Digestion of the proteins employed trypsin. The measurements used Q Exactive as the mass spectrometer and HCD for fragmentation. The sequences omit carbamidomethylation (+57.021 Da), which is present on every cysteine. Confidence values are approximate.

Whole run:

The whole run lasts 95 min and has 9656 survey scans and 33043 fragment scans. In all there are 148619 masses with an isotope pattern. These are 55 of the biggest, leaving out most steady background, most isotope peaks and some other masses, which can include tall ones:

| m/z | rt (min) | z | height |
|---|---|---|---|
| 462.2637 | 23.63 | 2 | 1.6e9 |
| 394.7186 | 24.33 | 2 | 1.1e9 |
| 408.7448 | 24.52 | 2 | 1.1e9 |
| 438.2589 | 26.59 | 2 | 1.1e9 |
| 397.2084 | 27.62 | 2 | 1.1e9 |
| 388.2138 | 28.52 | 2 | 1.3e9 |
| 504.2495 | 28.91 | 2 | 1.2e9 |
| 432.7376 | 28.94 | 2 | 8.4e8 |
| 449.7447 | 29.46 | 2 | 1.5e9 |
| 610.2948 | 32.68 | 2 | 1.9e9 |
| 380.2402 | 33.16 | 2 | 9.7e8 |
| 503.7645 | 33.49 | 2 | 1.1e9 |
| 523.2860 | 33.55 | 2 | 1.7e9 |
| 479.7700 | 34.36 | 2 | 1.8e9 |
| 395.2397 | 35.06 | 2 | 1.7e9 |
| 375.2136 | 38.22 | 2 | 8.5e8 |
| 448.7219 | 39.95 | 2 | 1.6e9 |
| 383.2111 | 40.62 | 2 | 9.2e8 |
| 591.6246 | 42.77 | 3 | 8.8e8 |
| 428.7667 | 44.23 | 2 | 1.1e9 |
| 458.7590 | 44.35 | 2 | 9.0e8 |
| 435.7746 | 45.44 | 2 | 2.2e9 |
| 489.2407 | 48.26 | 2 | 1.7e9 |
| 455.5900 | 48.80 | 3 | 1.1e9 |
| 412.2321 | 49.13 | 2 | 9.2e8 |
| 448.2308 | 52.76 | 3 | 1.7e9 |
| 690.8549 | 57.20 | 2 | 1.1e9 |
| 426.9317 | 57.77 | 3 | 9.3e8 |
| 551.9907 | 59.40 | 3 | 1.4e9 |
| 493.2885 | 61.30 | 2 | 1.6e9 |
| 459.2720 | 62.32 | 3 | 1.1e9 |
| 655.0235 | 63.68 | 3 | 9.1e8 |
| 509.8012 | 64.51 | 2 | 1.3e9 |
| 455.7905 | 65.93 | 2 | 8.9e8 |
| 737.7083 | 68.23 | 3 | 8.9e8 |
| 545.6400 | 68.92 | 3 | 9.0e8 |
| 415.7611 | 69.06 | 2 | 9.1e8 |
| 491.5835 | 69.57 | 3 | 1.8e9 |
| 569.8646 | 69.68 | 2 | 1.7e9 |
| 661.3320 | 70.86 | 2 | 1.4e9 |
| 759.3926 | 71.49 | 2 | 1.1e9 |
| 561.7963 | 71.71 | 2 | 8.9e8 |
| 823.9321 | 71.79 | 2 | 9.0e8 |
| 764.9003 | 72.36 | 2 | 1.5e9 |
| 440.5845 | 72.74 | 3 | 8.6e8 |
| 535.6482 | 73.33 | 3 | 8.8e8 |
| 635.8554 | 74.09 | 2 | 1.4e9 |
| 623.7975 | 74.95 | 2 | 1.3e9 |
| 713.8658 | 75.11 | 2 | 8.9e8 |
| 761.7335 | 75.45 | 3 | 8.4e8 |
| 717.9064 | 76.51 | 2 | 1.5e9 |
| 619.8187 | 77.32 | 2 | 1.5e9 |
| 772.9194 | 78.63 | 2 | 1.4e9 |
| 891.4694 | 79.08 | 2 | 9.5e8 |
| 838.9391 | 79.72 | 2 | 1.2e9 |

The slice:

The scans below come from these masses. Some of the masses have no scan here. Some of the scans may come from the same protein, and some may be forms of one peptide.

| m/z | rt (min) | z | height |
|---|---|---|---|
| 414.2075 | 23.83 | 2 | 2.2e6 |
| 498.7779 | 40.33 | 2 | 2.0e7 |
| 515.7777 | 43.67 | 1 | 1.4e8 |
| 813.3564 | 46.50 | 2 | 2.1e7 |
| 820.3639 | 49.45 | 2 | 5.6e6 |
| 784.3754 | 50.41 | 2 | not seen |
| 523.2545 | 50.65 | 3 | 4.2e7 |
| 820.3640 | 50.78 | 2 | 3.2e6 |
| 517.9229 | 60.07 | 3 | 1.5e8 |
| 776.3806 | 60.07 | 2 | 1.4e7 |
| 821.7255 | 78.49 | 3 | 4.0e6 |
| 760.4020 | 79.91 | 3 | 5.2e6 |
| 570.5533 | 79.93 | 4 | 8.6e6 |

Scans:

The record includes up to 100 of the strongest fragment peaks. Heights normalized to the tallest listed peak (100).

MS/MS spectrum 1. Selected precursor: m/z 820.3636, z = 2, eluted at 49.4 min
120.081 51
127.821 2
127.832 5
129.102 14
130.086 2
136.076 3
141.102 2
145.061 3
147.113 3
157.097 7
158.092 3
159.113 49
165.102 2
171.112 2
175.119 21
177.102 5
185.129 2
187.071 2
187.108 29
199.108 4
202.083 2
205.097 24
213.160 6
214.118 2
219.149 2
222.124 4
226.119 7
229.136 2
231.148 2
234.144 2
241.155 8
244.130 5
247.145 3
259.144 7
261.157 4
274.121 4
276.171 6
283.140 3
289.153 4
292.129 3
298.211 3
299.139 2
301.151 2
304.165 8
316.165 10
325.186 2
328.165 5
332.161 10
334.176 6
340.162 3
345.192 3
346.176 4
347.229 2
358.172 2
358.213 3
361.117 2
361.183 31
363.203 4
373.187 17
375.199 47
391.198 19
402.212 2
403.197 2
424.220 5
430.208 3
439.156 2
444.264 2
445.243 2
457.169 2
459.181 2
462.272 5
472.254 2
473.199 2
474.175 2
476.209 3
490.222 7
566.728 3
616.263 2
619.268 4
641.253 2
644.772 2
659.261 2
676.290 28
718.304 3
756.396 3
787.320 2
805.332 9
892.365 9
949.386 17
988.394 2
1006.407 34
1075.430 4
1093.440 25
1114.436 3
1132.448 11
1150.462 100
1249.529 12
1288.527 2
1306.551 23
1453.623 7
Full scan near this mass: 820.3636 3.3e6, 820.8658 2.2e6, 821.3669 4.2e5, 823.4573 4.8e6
Ranking:
- SVFGVGSGGSEGEDGE[Methyl]R	moderate
- SVFGVGSGGSEGE[Methyl]DGER	very low
Marked peaks under the best match:
* 1150.462 = y12+
* 120.081 = immonium F
* 159.113 = a2+
* 375.199 = y3+
* 1006.407 = y10+
* 187.108 = b2+
* 676.290 = y6+
* 1093.440 = y11+
* 205.097 = internal FG
* 1306.551 = y14+
* 175.119 = y1+
* 391.198 = b4+
* 373.187 = b4-H2O+
* 949.386 = y9+
* 129.102 = internal GV-CO
* 1249.529 = y13+
* 1132.448 = y12-H2O+
* 316.165 = b3-H2O+
* 805.332 = y7+
* 892.365 = y8+
* 304.165 = internal VFG
* 157.097 = internal GV
* 1453.623 = y15+
* 490.222 = y4+
* 226.119 = internal VGS-H2O
* 334.176 = b3+
* 244.130 = internal VGS
* 177.102 = internal FG-CO
* 363.203 = a4+
* 619.268 = y5+
* 1075.430 = y11-H2O+
* 566.728 = y12-H2O++
* 247.145 = internal VF
* 158.092 = y1-NH3+
* 145.061 = internal GS
* 718.304 = y15-H2O++
* 219.149 = internal VF-CO
* 301.151 = y2-NH3+
* 214.118 = internal GVG
* 659.261 = y6-NH3+
* 988.394 = y10-H2O+
* 202.083 = internal GSG
* 644.772 = y14-H2O++
* 187.071 = internal EG
* 472.254 = b5-H2O+
* 473.199 = y4-NH3+
* 787.320 = y7-H2O+
* 616.263 = y13-H2O++
* 358.172 = y3-NH3+

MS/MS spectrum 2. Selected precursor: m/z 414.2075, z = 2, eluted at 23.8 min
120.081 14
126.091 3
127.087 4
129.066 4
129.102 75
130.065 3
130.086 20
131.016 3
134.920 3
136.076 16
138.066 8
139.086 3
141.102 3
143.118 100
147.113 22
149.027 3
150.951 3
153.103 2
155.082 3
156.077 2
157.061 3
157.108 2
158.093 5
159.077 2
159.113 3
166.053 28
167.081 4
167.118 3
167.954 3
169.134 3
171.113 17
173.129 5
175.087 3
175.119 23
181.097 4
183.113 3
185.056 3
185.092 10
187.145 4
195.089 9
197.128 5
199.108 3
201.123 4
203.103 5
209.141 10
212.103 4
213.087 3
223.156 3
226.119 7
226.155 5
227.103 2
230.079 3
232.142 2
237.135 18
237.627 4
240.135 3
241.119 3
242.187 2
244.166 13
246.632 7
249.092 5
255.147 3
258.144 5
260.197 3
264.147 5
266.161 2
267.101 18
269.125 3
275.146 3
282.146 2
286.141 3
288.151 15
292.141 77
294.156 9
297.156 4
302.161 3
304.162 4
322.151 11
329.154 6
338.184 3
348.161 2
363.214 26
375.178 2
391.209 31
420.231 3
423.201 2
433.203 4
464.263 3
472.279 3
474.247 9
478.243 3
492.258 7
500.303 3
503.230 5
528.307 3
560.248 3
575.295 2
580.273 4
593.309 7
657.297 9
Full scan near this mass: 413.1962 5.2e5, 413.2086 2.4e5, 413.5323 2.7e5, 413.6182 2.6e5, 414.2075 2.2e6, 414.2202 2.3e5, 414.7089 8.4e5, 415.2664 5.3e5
Ranking:
- GLSHEER	very low
Marked peaks:
* 143.118 = a2+
* 175.119 = y1+
* 171.113 = b2+
* 657.297 = y5+
* 329.154 = y5++
* 158.093 = y1-NH3+
* 258.144 = b3+
* 304.162 = y2+
* 433.203 = y3+
* 240.135 = b3-H2O+
* 338.184 = internal LSH
* 153.103 = b2-H2O+
* 157.108 = y1-H2O+

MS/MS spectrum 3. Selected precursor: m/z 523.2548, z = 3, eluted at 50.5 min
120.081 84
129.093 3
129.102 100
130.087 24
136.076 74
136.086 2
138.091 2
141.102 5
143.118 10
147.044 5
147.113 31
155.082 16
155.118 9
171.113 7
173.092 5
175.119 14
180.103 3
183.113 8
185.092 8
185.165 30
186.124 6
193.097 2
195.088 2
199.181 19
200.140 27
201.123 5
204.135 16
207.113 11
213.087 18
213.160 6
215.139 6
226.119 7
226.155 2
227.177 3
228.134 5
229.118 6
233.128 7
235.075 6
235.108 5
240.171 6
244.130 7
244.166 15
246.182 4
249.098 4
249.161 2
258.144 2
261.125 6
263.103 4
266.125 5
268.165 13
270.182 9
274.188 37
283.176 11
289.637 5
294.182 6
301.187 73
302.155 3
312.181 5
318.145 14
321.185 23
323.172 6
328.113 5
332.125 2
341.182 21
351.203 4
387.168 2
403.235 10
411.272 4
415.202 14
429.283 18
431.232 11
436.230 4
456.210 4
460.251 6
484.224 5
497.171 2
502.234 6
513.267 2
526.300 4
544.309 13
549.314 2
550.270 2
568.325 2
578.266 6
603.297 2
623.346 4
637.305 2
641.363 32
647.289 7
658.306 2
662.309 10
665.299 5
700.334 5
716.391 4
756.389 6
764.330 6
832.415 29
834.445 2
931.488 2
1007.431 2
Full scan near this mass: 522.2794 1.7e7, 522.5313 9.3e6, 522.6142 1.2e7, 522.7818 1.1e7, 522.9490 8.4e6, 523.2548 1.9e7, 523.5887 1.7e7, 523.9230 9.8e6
Ranking:
- YPGIM[Oxidation]SFDPDKPGK	very high
Marked peaks:
* 129.102 = y1-H2O+
* 120.081 = immonium F
* 136.076 = immonium Y
* 301.187 = y3+
* 641.363 = y6+
* 147.113 = y1+
* 130.087 = y1-NH3+
* 321.185 = y6++
* 341.182 = internal PDK
* 213.087 = internal DP
* 429.283 = y4+
* 155.082 = internal PG
* 204.135 = y2+
* 318.145 = b3+
* 415.202 = internal PGIM[Oxidation]
* 268.165 = internal PGI
* 544.309 = y5+
* 283.176 = y3-H2O+
* 207.113 = internal SF-CO
* 431.232 = b4+
* 143.118 = internal GI-CO
* 403.235 = a4+
* 185.092 = internal DP-CO
* 233.128 = a2+
* 171.113 = internal GI
* 244.130 = internal DK
* 647.289 = b6-H2O+
* 756.389 = y7+
* 502.234 = internal PGIM[Oxidation]S
* 578.266 = b5+
* 186.124 = y2-H2O+
* 235.075 = internal M[Oxidation]S
* 261.125 = b2+
* 235.108 = internal SF
* 328.113 = internal DPD
* 312.181 = y6-H2O++
* 665.299 = b6+
* 411.272 = y4-H2O+
* 456.210 = internal DPDK
* 526.300 = y5-H2O+
* 623.346 = y6-H2O+
* 263.103 = internal FD
* 497.171 = internal M[Oxidation]SFD
* 550.270 = a5+
* 226.155 = internal KP
* 637.305 = a6+

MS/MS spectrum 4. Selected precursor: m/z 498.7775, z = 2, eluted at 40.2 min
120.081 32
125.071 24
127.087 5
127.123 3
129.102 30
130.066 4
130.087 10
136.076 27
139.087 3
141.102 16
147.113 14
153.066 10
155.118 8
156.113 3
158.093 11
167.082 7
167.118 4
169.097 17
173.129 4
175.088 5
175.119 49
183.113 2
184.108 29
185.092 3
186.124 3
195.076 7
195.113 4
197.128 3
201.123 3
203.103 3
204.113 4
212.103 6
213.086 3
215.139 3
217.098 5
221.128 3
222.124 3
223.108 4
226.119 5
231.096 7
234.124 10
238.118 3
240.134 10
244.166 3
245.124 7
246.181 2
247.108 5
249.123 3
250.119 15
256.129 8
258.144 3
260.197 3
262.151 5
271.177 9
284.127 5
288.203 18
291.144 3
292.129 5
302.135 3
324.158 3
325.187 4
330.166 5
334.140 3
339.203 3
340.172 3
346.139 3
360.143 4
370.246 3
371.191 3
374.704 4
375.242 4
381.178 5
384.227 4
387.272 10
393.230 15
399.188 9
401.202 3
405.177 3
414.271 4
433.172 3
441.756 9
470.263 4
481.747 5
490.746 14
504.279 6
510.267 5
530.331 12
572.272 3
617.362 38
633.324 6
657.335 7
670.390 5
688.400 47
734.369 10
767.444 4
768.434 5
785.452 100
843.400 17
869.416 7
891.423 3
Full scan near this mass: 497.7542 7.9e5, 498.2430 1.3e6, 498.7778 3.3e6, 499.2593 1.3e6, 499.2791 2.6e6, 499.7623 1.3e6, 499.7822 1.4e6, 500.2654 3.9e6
Ranking:
- NPPASE[Methyl]VLR	high
Marked peaks:
* 785.452 = y7+
* 175.119 = y1+
* 688.400 = y6+
* 617.362 = y5+
* 184.108 = a2+
* 288.203 = y2+
* 169.097 = internal PA
* 141.102 = internal PA-CO
* 393.230 = y7++
* 530.331 = y4+
* 158.093 = y1-NH3+
* 387.272 = y3+
* 441.756 = y8++
* 399.188 = internal PASE[Methyl]
* 271.177 = y2-NH3+
* 256.129 = internal PAS
* 195.076 = b2-NH3+
* 231.096 = internal SE[Methyl]
* 212.103 = b2+
* 330.166 = internal SE[Methyl]V
* 292.129 = b3-NH3+
* 670.390 = y6-H2O+
* 284.127 = internal ASE[Methyl]-H2O
* 167.118 = internal PP-CO
* 195.113 = internal PP
* 767.444 = y7-H2O+
* 384.227 = y7-H2O++
* 401.202 = internal ASE[Methyl]V
* 238.118 = internal PAS-H2O
* 213.086 = internal SE[Methyl]-H2O
* 302.135 = internal ASE[Methyl]
* 370.246 = y3-NH3+
* 291.144 = b3-H2O+
* 203.103 = internal SE[Methyl]-CO

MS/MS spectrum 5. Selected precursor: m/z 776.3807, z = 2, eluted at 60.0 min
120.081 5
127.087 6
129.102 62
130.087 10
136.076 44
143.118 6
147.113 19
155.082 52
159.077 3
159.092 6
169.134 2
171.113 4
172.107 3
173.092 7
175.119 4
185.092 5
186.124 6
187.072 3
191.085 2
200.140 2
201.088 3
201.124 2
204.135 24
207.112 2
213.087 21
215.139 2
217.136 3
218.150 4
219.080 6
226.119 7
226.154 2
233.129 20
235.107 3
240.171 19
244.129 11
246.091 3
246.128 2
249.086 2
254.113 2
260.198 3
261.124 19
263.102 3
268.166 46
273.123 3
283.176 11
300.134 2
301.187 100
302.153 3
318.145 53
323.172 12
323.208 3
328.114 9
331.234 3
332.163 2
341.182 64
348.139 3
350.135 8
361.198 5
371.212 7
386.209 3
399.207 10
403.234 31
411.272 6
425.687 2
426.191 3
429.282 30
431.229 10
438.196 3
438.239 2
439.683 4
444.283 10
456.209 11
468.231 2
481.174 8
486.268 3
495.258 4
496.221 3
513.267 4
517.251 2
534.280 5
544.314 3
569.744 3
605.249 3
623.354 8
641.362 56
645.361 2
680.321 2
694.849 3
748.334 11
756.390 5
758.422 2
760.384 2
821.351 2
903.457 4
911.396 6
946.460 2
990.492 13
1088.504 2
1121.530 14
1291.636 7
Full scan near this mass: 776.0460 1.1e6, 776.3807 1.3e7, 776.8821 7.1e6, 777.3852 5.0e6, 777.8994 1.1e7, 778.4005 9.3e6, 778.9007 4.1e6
Against scan 3, the neutral mass is about 16.00 Da lighter. Shared peaks include that scan's b4+, y1+, y2+, y3+, y4+, y5+, y6+ and y7+.
Ranking:
- YPGIMSFDPDKPGK	very high
Marked peaks:
* 301.187 = y3+
* 341.182 = internal PDK
* 129.102 = y1-H2O+
* 641.362 = y6+
* 318.145 = b3+
* 155.082 = internal PG
* 268.166 = internal PGI
* 136.076 = immonium Y
* 403.234 = a4+
* 429.282 = y4+
* 204.135 = y2+
* 213.087 = internal DP
* 233.129 = a2+
* 147.113 = y1+
* 261.124 = b2+
* 1121.530 = y10+
* 990.492 = y9+
* 244.129 = internal DK
* 456.209 = internal DPDK
* 283.176 = y3-H2O+
* 130.087 = y1-NH3+
* 399.207 = internal PGIM
* 431.229 = b4+
* 328.114 = internal DPD
* 350.135 = internal SFD
* 623.354 = y6-H2O+
* 481.174 = internal MSFD
* 1291.636 = y12+
* 911.396 = b8+
* 143.118 = internal GI-CO
* 186.124 = y2-H2O+
* 127.087 = internal PG-CO
* 219.080 = internal MS
* 411.272 = y4-H2O+
* 185.092 = internal DP-CO
* 756.390 = y7+
* 120.081 = immonium F
* 903.457 = y8+
* 495.258 = internal PDKPG
* 171.113 = internal GI
* 694.849 = y13++
* 544.314 = y5+
* 302.153 = internal GIM
* 235.107 = internal SF
* 263.102 = internal FD
* 207.112 = internal SF-CO
* 332.163 = internal IMS
* 226.154 = internal KP
* 300.134 = b3-H2O+
* 191.085 = internal MS-CO

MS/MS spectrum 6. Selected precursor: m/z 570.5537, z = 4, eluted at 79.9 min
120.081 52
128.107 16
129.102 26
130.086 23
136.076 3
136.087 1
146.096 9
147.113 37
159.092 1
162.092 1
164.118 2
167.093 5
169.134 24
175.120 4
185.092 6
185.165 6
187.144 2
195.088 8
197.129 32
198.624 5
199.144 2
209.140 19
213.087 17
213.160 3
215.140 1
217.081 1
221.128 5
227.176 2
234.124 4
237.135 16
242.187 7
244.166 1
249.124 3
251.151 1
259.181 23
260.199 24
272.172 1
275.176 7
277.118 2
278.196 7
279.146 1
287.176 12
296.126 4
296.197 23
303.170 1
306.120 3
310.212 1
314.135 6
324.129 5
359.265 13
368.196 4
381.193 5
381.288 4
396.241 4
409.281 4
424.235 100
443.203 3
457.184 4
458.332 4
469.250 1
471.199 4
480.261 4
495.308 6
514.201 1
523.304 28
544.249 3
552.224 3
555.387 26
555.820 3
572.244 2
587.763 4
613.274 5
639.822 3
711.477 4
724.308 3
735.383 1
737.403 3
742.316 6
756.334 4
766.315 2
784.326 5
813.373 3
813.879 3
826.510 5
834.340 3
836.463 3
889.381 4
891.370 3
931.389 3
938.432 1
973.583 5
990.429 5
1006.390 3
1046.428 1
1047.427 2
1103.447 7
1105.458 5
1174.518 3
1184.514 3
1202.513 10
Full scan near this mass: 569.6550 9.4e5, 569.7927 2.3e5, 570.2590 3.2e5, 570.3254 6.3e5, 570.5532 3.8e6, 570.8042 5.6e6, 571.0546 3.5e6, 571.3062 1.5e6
Ranking:
- [Delta:H(2)C(2)]-FLHVPDTFEGHFDGVPVVLK	high
Marked peaks:
* 424.235 = b3+
* 120.081 = immonium F
* 147.113 = y1+
* 197.129 = internal VP
* 523.304 = b4+
* 129.102 = y1-H2O+
* 555.387 = y5+
* 260.199 = y2+
* 169.134 = internal VP-CO
* 259.181 = a2+
* 130.086 = y1-NH3+
* 296.197 = internal VPV
* 209.140 = internal HV-CO
* 213.087 = internal PD
* 237.135 = internal HV
* 359.265 = y3+
* 287.176 = b2+
* 146.096 = a1+
* 195.088 = internal GH
* 278.196 = y5++
* 242.187 = y2-H2O+
* 495.308 = a4+
* 185.165 = internal VL-CO
* 185.092 = internal PD-CO
* 314.135 = internal PDT
* 167.093 = internal GH-CO
* 221.128 = internal TF-CO
* 826.510 = y8+
* 324.129 = internal EGH
* 396.241 = a3+
* 458.332 = y4+
* 711.477 = y7+
* 409.281 = internal PVVL
* 457.184 = internal GHFD
* 368.196 = b6++
* 296.126 = internal PDT-H2O
* 471.199 = internal FEGH
* 813.879 = b14++ 13C
* 249.124 = internal TF
* 813.373 = b14++
* 306.120 = internal EGH-H2O
* 213.160 = internal VL
* 555.820 = y10++
* 277.118 = internal FE
* 199.144 = internal VV
* 251.151 = internal LH
* 735.383 = b6+
* 217.081 = internal DT

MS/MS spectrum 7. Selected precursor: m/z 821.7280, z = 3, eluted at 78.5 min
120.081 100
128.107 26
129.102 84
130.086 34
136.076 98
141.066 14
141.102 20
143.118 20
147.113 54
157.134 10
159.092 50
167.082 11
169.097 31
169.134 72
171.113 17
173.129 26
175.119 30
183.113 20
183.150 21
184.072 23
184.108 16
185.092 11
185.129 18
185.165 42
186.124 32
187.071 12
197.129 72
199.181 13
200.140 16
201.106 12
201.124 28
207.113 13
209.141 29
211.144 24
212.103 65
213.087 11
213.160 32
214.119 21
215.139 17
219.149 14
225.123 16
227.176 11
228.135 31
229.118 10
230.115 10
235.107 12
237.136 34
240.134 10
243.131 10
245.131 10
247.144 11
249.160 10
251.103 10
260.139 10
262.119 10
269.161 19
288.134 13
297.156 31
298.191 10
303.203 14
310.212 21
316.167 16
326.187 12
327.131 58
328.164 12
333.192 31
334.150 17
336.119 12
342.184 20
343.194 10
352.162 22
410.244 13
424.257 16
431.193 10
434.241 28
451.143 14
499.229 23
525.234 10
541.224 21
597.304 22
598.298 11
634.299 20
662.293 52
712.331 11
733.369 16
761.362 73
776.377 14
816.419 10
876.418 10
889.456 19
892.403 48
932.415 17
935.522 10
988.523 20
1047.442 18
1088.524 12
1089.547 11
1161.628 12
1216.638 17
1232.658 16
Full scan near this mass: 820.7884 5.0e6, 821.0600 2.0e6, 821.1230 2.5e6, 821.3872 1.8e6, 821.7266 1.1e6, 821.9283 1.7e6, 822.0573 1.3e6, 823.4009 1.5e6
Ranking:
- HVDFYVMPVINVDGYDYTWK with an M+2 precursor	very high
Marked peaks:
* 120.081 = immonium F
* 136.076 = immonium Y
* 129.102 = y1-H2O+
* 761.362 = b6+
* 147.113 = y1+
* 662.293 = b5+
* 159.092 = immonium W
* 892.403 = b7+
* 130.086 = y1-NH3+
* 237.136 = b2+
* 333.192 = y2+
* 209.141 = a2+
* 434.241 = y3+
* 499.229 = b4+
* 597.304 = y4+
* 352.162 = b3+
* 310.212 = internal PVI
* 634.299 = a5+
* 1047.442 = y8+
* 334.150 = b3-H2O+
* 932.415 = y7+
* 316.167 = y2-NH3+
* 424.257 = internal PVIN
* 733.369 = a6+
* 451.143 = internal DGYD
* 776.377 = y13-H2O++
* 1088.524 = b9+
* 336.119 = internal DGY
* 712.331 = y5+
* 525.234 = internal VDFY

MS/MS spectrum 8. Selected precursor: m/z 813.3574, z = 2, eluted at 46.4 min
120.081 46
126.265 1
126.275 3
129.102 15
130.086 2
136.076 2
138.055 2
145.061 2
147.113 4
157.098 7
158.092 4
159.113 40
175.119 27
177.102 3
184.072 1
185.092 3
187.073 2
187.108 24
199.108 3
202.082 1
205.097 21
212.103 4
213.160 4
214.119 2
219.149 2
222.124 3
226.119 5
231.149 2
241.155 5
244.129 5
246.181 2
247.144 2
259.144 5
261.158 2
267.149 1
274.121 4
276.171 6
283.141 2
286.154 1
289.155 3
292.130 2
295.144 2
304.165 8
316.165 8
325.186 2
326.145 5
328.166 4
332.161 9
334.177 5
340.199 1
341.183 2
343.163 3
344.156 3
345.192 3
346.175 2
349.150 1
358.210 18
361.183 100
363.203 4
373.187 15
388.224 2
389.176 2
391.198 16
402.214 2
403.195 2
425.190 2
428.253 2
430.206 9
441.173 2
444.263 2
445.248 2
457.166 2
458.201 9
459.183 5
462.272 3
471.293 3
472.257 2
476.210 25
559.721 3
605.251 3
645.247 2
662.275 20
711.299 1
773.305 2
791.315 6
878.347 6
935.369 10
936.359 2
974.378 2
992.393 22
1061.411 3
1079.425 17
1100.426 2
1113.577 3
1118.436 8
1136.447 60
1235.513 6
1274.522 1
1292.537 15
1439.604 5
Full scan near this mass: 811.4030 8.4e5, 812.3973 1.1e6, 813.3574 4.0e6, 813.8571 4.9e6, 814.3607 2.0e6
Ranking:
- SVFGVGSGGSEGEDGER	very high
Marked peaks:
* 361.183 = y3+
* 1136.447 = y12+
* 120.081 = immonium F
* 159.113 = a2+
* 175.119 = y1+
* 476.210 = y4+
* 187.108 = b2+
* 992.393 = y10+
* 205.097 = internal FG
* 662.275 = y6+
* 1079.425 = y11+
* 391.198 = b4+
* 129.102 = internal GV-CO
* 373.187 = b4-H2O+
* 1292.537 = y14+
* 935.369 = y9+
* 458.201 = y4-H2O+
* 316.165 = b3-H2O+
* 1118.436 = y12-H2O+
* 304.165 = y2+
* 157.098 = internal GV
* 791.315 = y7+
* 1235.513 = y13+
* 878.347 = y8+
* 334.177 = b3+
* 226.119 = internal VGS-H2O
* 459.183 = y4-NH3+
* 244.129 = internal VGS
* 1439.604 = y15+
* 363.203 = a4+
* 158.092 = y1-NH3+
* 177.102 = internal FG-CO
* 344.156 = y3-NH3+
* 559.721 = y12-H2O++
* 605.251 = y5+
* 1061.411 = y11-H2O+
* 145.061 = internal GS
* 247.144 = internal VF
* 214.119 = internal GVG
* 187.073 = internal EG
* 645.247 = y6-NH3+
* 472.257 = b5-H2O+
* 773.305 = y7-H2O+
* 219.149 = internal VF-CO
* 974.378 = y10-H2O+
* 184.072 = internal GSG-H2O
* 711.299 = y15-H2O++
* 202.082 = internal GSG
* 286.154 = y2-H2O+
* 1274.522 = y14-H2O+

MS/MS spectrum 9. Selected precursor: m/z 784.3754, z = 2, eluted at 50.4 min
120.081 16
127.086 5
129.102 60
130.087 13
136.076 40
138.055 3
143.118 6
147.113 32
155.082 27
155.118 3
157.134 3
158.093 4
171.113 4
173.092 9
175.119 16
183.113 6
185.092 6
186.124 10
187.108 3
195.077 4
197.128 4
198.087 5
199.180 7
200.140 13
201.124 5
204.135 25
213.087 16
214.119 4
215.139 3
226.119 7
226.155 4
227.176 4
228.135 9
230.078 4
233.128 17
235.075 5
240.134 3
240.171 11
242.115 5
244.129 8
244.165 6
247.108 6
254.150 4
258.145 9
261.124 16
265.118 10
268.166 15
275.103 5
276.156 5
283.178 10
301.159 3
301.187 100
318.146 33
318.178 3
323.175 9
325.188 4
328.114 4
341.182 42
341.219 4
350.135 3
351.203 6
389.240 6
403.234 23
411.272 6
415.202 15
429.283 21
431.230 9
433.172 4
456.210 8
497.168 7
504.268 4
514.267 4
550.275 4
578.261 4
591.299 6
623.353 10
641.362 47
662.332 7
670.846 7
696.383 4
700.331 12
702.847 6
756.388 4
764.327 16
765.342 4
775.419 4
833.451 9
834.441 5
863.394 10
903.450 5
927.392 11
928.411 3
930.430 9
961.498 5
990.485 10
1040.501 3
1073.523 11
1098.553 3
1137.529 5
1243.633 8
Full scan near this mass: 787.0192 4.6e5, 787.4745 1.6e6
The same neutral mass as scan 3, at another charge and at about the same time. Recurring here: scan 3's b4+, b5+, y1+, y2+, y3+, y4+, y6+ and y7+.
Ranking:
- YPGIM[Oxidation]SFDPDKPGK	very high
Marked peaks:
* 301.187 = y3+
* 129.102 = y1-H2O+
* 641.362 = y6+
* 341.182 = internal PDK
* 136.076 = immonium Y
* 318.146 = b3+
* 147.113 = y1+
* 155.082 = internal PG
* 204.135 = y2+
* 403.234 = a4+
* 429.283 = y4+
* 233.128 = a2+
* 261.124 = b2+
* 213.087 = internal DP
* 120.081 = immonium F
* 415.202 = internal PGIM[Oxidation]
* 268.166 = internal PGI
* 130.087 = y1-NH3+
* 927.392 = b8+
* 1073.523 = y10-CH4SO+
* 283.178 = y3-H2O+
* 186.124 = y2-H2O+
* 623.353 = y6-H2O+
* 863.394 = b8-CH4SO+
* 990.485 = y9+
* 431.230 = b4+
* 244.129 = internal DK
* 456.210 = internal DPDK
* 1243.633 = y12-CH4SO+
* 670.846 = y13-CH4SO++
* 497.168 = internal M[Oxidation]SFD
* 411.272 = y4-H2O+
* 143.118 = internal GI-CO
* 702.847 = y13++
* 185.092 = internal DP-CO
* 1137.529 = y10+
* 127.086 = internal PG-CO
* 235.075 = internal M[Oxidation]S
* 171.113 = internal GI
* 328.114 = internal DPD
* 578.261 = b5+
* 514.267 = b5-CH4SO+
* 226.155 = internal KP
* 756.388 = y7+
* 350.135 = internal SFD
* 187.108 = y2-NH3+

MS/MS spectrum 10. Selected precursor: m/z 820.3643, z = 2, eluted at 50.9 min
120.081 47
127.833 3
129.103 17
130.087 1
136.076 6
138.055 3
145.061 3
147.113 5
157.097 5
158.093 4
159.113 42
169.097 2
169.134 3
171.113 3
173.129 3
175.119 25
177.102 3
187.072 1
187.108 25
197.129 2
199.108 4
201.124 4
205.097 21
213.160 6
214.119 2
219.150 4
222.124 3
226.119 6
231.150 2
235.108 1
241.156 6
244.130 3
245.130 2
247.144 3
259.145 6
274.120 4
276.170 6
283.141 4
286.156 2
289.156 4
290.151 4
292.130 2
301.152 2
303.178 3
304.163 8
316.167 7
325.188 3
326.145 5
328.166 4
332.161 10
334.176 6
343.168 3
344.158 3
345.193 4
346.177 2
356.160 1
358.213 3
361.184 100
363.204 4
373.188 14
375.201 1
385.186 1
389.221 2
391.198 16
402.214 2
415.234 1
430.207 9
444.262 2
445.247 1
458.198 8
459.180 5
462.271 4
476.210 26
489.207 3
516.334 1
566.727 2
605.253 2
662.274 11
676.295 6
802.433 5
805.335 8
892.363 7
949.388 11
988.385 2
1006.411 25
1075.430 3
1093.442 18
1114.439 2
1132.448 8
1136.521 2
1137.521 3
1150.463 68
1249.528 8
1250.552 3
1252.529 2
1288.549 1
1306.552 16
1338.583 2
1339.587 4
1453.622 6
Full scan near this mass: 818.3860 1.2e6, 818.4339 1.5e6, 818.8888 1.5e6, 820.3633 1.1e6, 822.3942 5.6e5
Against scan 8, this peptide measures about 14.01 Da heavier. Recurring here: scan 8's b3+, b4+, y1+, y2+, y3+, y4+, y5+ and y6+. Shifted by that mass: that scan's y7+ to 805.335, y8+ to 892.363, y9+ to 949.388, y10+ to 1006.411, y11+ to 1093.442.
Ranking:
- SVFGVGSGGSE[Methyl]GEDGER	high
Marked peaks:
* 361.184 = y3+
* 1150.463 = y12+
* 120.081 = immonium F
* 159.113 = a2+
* 476.210 = y4+
* 175.119 = y1+
* 187.108 = b2+
* 1006.411 = y10+
* 205.097 = internal FG
* 1093.442 = y11+
* 129.103 = internal GV-CO
* 1306.552 = y14+
* 391.198 = b4+
* 373.188 = b4-H2O+
* 949.388 = y9+
* 662.274 = y6+
* 458.198 = y4-H2O+
* 1249.528 = y13+
* 805.335 = y7+
* 304.163 = y2+
* 1132.448 = y12-H2O+
* 316.167 = b3-H2O+
* 892.363 = y8+
* 1453.622 = y15+
* 226.119 = internal VGS-H2O
* 334.176 = b3+
* 459.180 = y4-NH3+
* 157.097 = internal GV
* 158.093 = y1-NH3+
* 219.150 = internal VF-CO
* 363.204 = a4+
* 177.102 = internal FG-CO
* 244.130 = internal VGS
* 247.144 = internal VF
* 344.158 = y3-NH3+
* 145.061 = internal GS
* 1075.430 = y11-H2O+
* 214.119 = internal GVG
* 169.097 = b2-H2O+
* 605.253 = y5+
* 301.152 = internal GVGS
* 566.727 = y12-H2O++
* 1288.549 = y14-H2O+
* 187.072 = internal GE

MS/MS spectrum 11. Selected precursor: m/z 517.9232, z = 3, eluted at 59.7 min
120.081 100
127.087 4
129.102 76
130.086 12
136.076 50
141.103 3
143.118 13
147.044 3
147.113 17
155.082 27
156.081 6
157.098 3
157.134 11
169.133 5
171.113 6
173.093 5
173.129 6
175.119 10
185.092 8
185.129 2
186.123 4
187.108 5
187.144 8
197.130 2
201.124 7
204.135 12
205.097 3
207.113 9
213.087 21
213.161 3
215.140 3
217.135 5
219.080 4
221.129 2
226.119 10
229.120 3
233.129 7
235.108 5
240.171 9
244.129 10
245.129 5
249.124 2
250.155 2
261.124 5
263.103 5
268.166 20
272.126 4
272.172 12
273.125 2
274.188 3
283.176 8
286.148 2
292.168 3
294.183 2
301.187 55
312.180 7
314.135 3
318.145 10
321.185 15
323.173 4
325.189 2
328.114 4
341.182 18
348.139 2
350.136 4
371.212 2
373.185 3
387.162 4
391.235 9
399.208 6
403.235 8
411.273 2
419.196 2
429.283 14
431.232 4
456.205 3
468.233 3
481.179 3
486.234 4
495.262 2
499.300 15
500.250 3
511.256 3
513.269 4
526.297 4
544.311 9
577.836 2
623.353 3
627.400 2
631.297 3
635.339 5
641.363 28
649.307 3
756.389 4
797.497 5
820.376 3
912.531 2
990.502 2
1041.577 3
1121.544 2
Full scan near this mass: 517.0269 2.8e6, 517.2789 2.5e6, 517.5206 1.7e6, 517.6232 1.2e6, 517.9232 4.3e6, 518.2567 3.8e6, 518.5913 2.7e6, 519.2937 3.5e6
The same neutral mass as scan 5, at another charge and at about the same time. The peaks in common include that scan's b4+, y1+, y2+, y3+, y4+, y5+, y6+ and y7+.
Ranking:
- YPGIMSFDPDKPGK	very high
Marked peaks:
* 120.081 = immonium F
* 129.102 = y1-H2O+
* 301.187 = y3+
* 136.076 = immonium Y
* 641.363 = y6+
* 155.082 = internal PG
* 213.087 = internal DP
* 268.166 = internal PGI
* 341.182 = internal PDK
* 147.113 = y1+
* 321.185 = y6++
* 429.283 = y4+
* 143.118 = internal GI-CO
* 204.135 = y2+
* 130.086 = y1-NH3+
* 244.129 = internal DK
* 318.145 = b3+
* 544.311 = y5+
* 207.113 = internal SF-CO
* 283.176 = y3-H2O+
* 185.092 = internal DP-CO
* 403.235 = a4+
* 312.180 = y6-H2O++
* 233.129 = a2+
* 171.113 = internal GI
* 399.208 = internal PGIM
* 235.108 = internal SF
* 187.108 = y2-NH3+
* 261.124 = b2+
* 263.103 = internal FD
* 350.136 = internal SFD
* 328.114 = internal DPD
* 219.080 = internal MS
* 127.087 = internal PG-CO
* 186.123 = y2-H2O+
* 431.232 = b4+
* 526.297 = y5-H2O+
* 756.389 = y7+
* 623.353 = y6-H2O+
* 481.179 = internal MSFD
* 649.307 = b6+
* 631.297 = b6-H2O+
* 411.273 = y4-H2O+

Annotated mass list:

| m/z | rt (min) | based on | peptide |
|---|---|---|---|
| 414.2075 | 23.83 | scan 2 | GLSHEER (only a guess) |
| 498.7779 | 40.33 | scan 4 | NPPASE[Methyl]VLR |
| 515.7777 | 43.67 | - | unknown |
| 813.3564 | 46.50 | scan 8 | SVFGVGSGGSEGEDGER |
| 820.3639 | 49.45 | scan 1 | SVFGVGSGGSEGEDGE[Methyl]R (site uncertain) |
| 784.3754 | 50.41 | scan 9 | YPGIM[Oxidation]SFDPDKPGK |
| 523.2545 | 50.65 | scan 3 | YPGIM[Oxidation]SFDPDKPGK |
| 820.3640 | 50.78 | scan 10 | SVFGVGSGGSE[Methyl]GEDGER |
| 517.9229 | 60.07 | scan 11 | YPGIMSFDPDKPGK |
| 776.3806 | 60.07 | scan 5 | YPGIMSFDPDKPGK |
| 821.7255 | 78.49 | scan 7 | HVDFYVMPVINVDGYDYTWK with an M+2 precursor |
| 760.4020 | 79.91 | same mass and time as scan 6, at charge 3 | [Delta:H(2)C(2)]-FLHVPDTFEGHFDGVPVVLK |
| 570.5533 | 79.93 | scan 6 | [Delta:H(2)C(2)]-FLHVPDTFEGHFDGVPVVLK |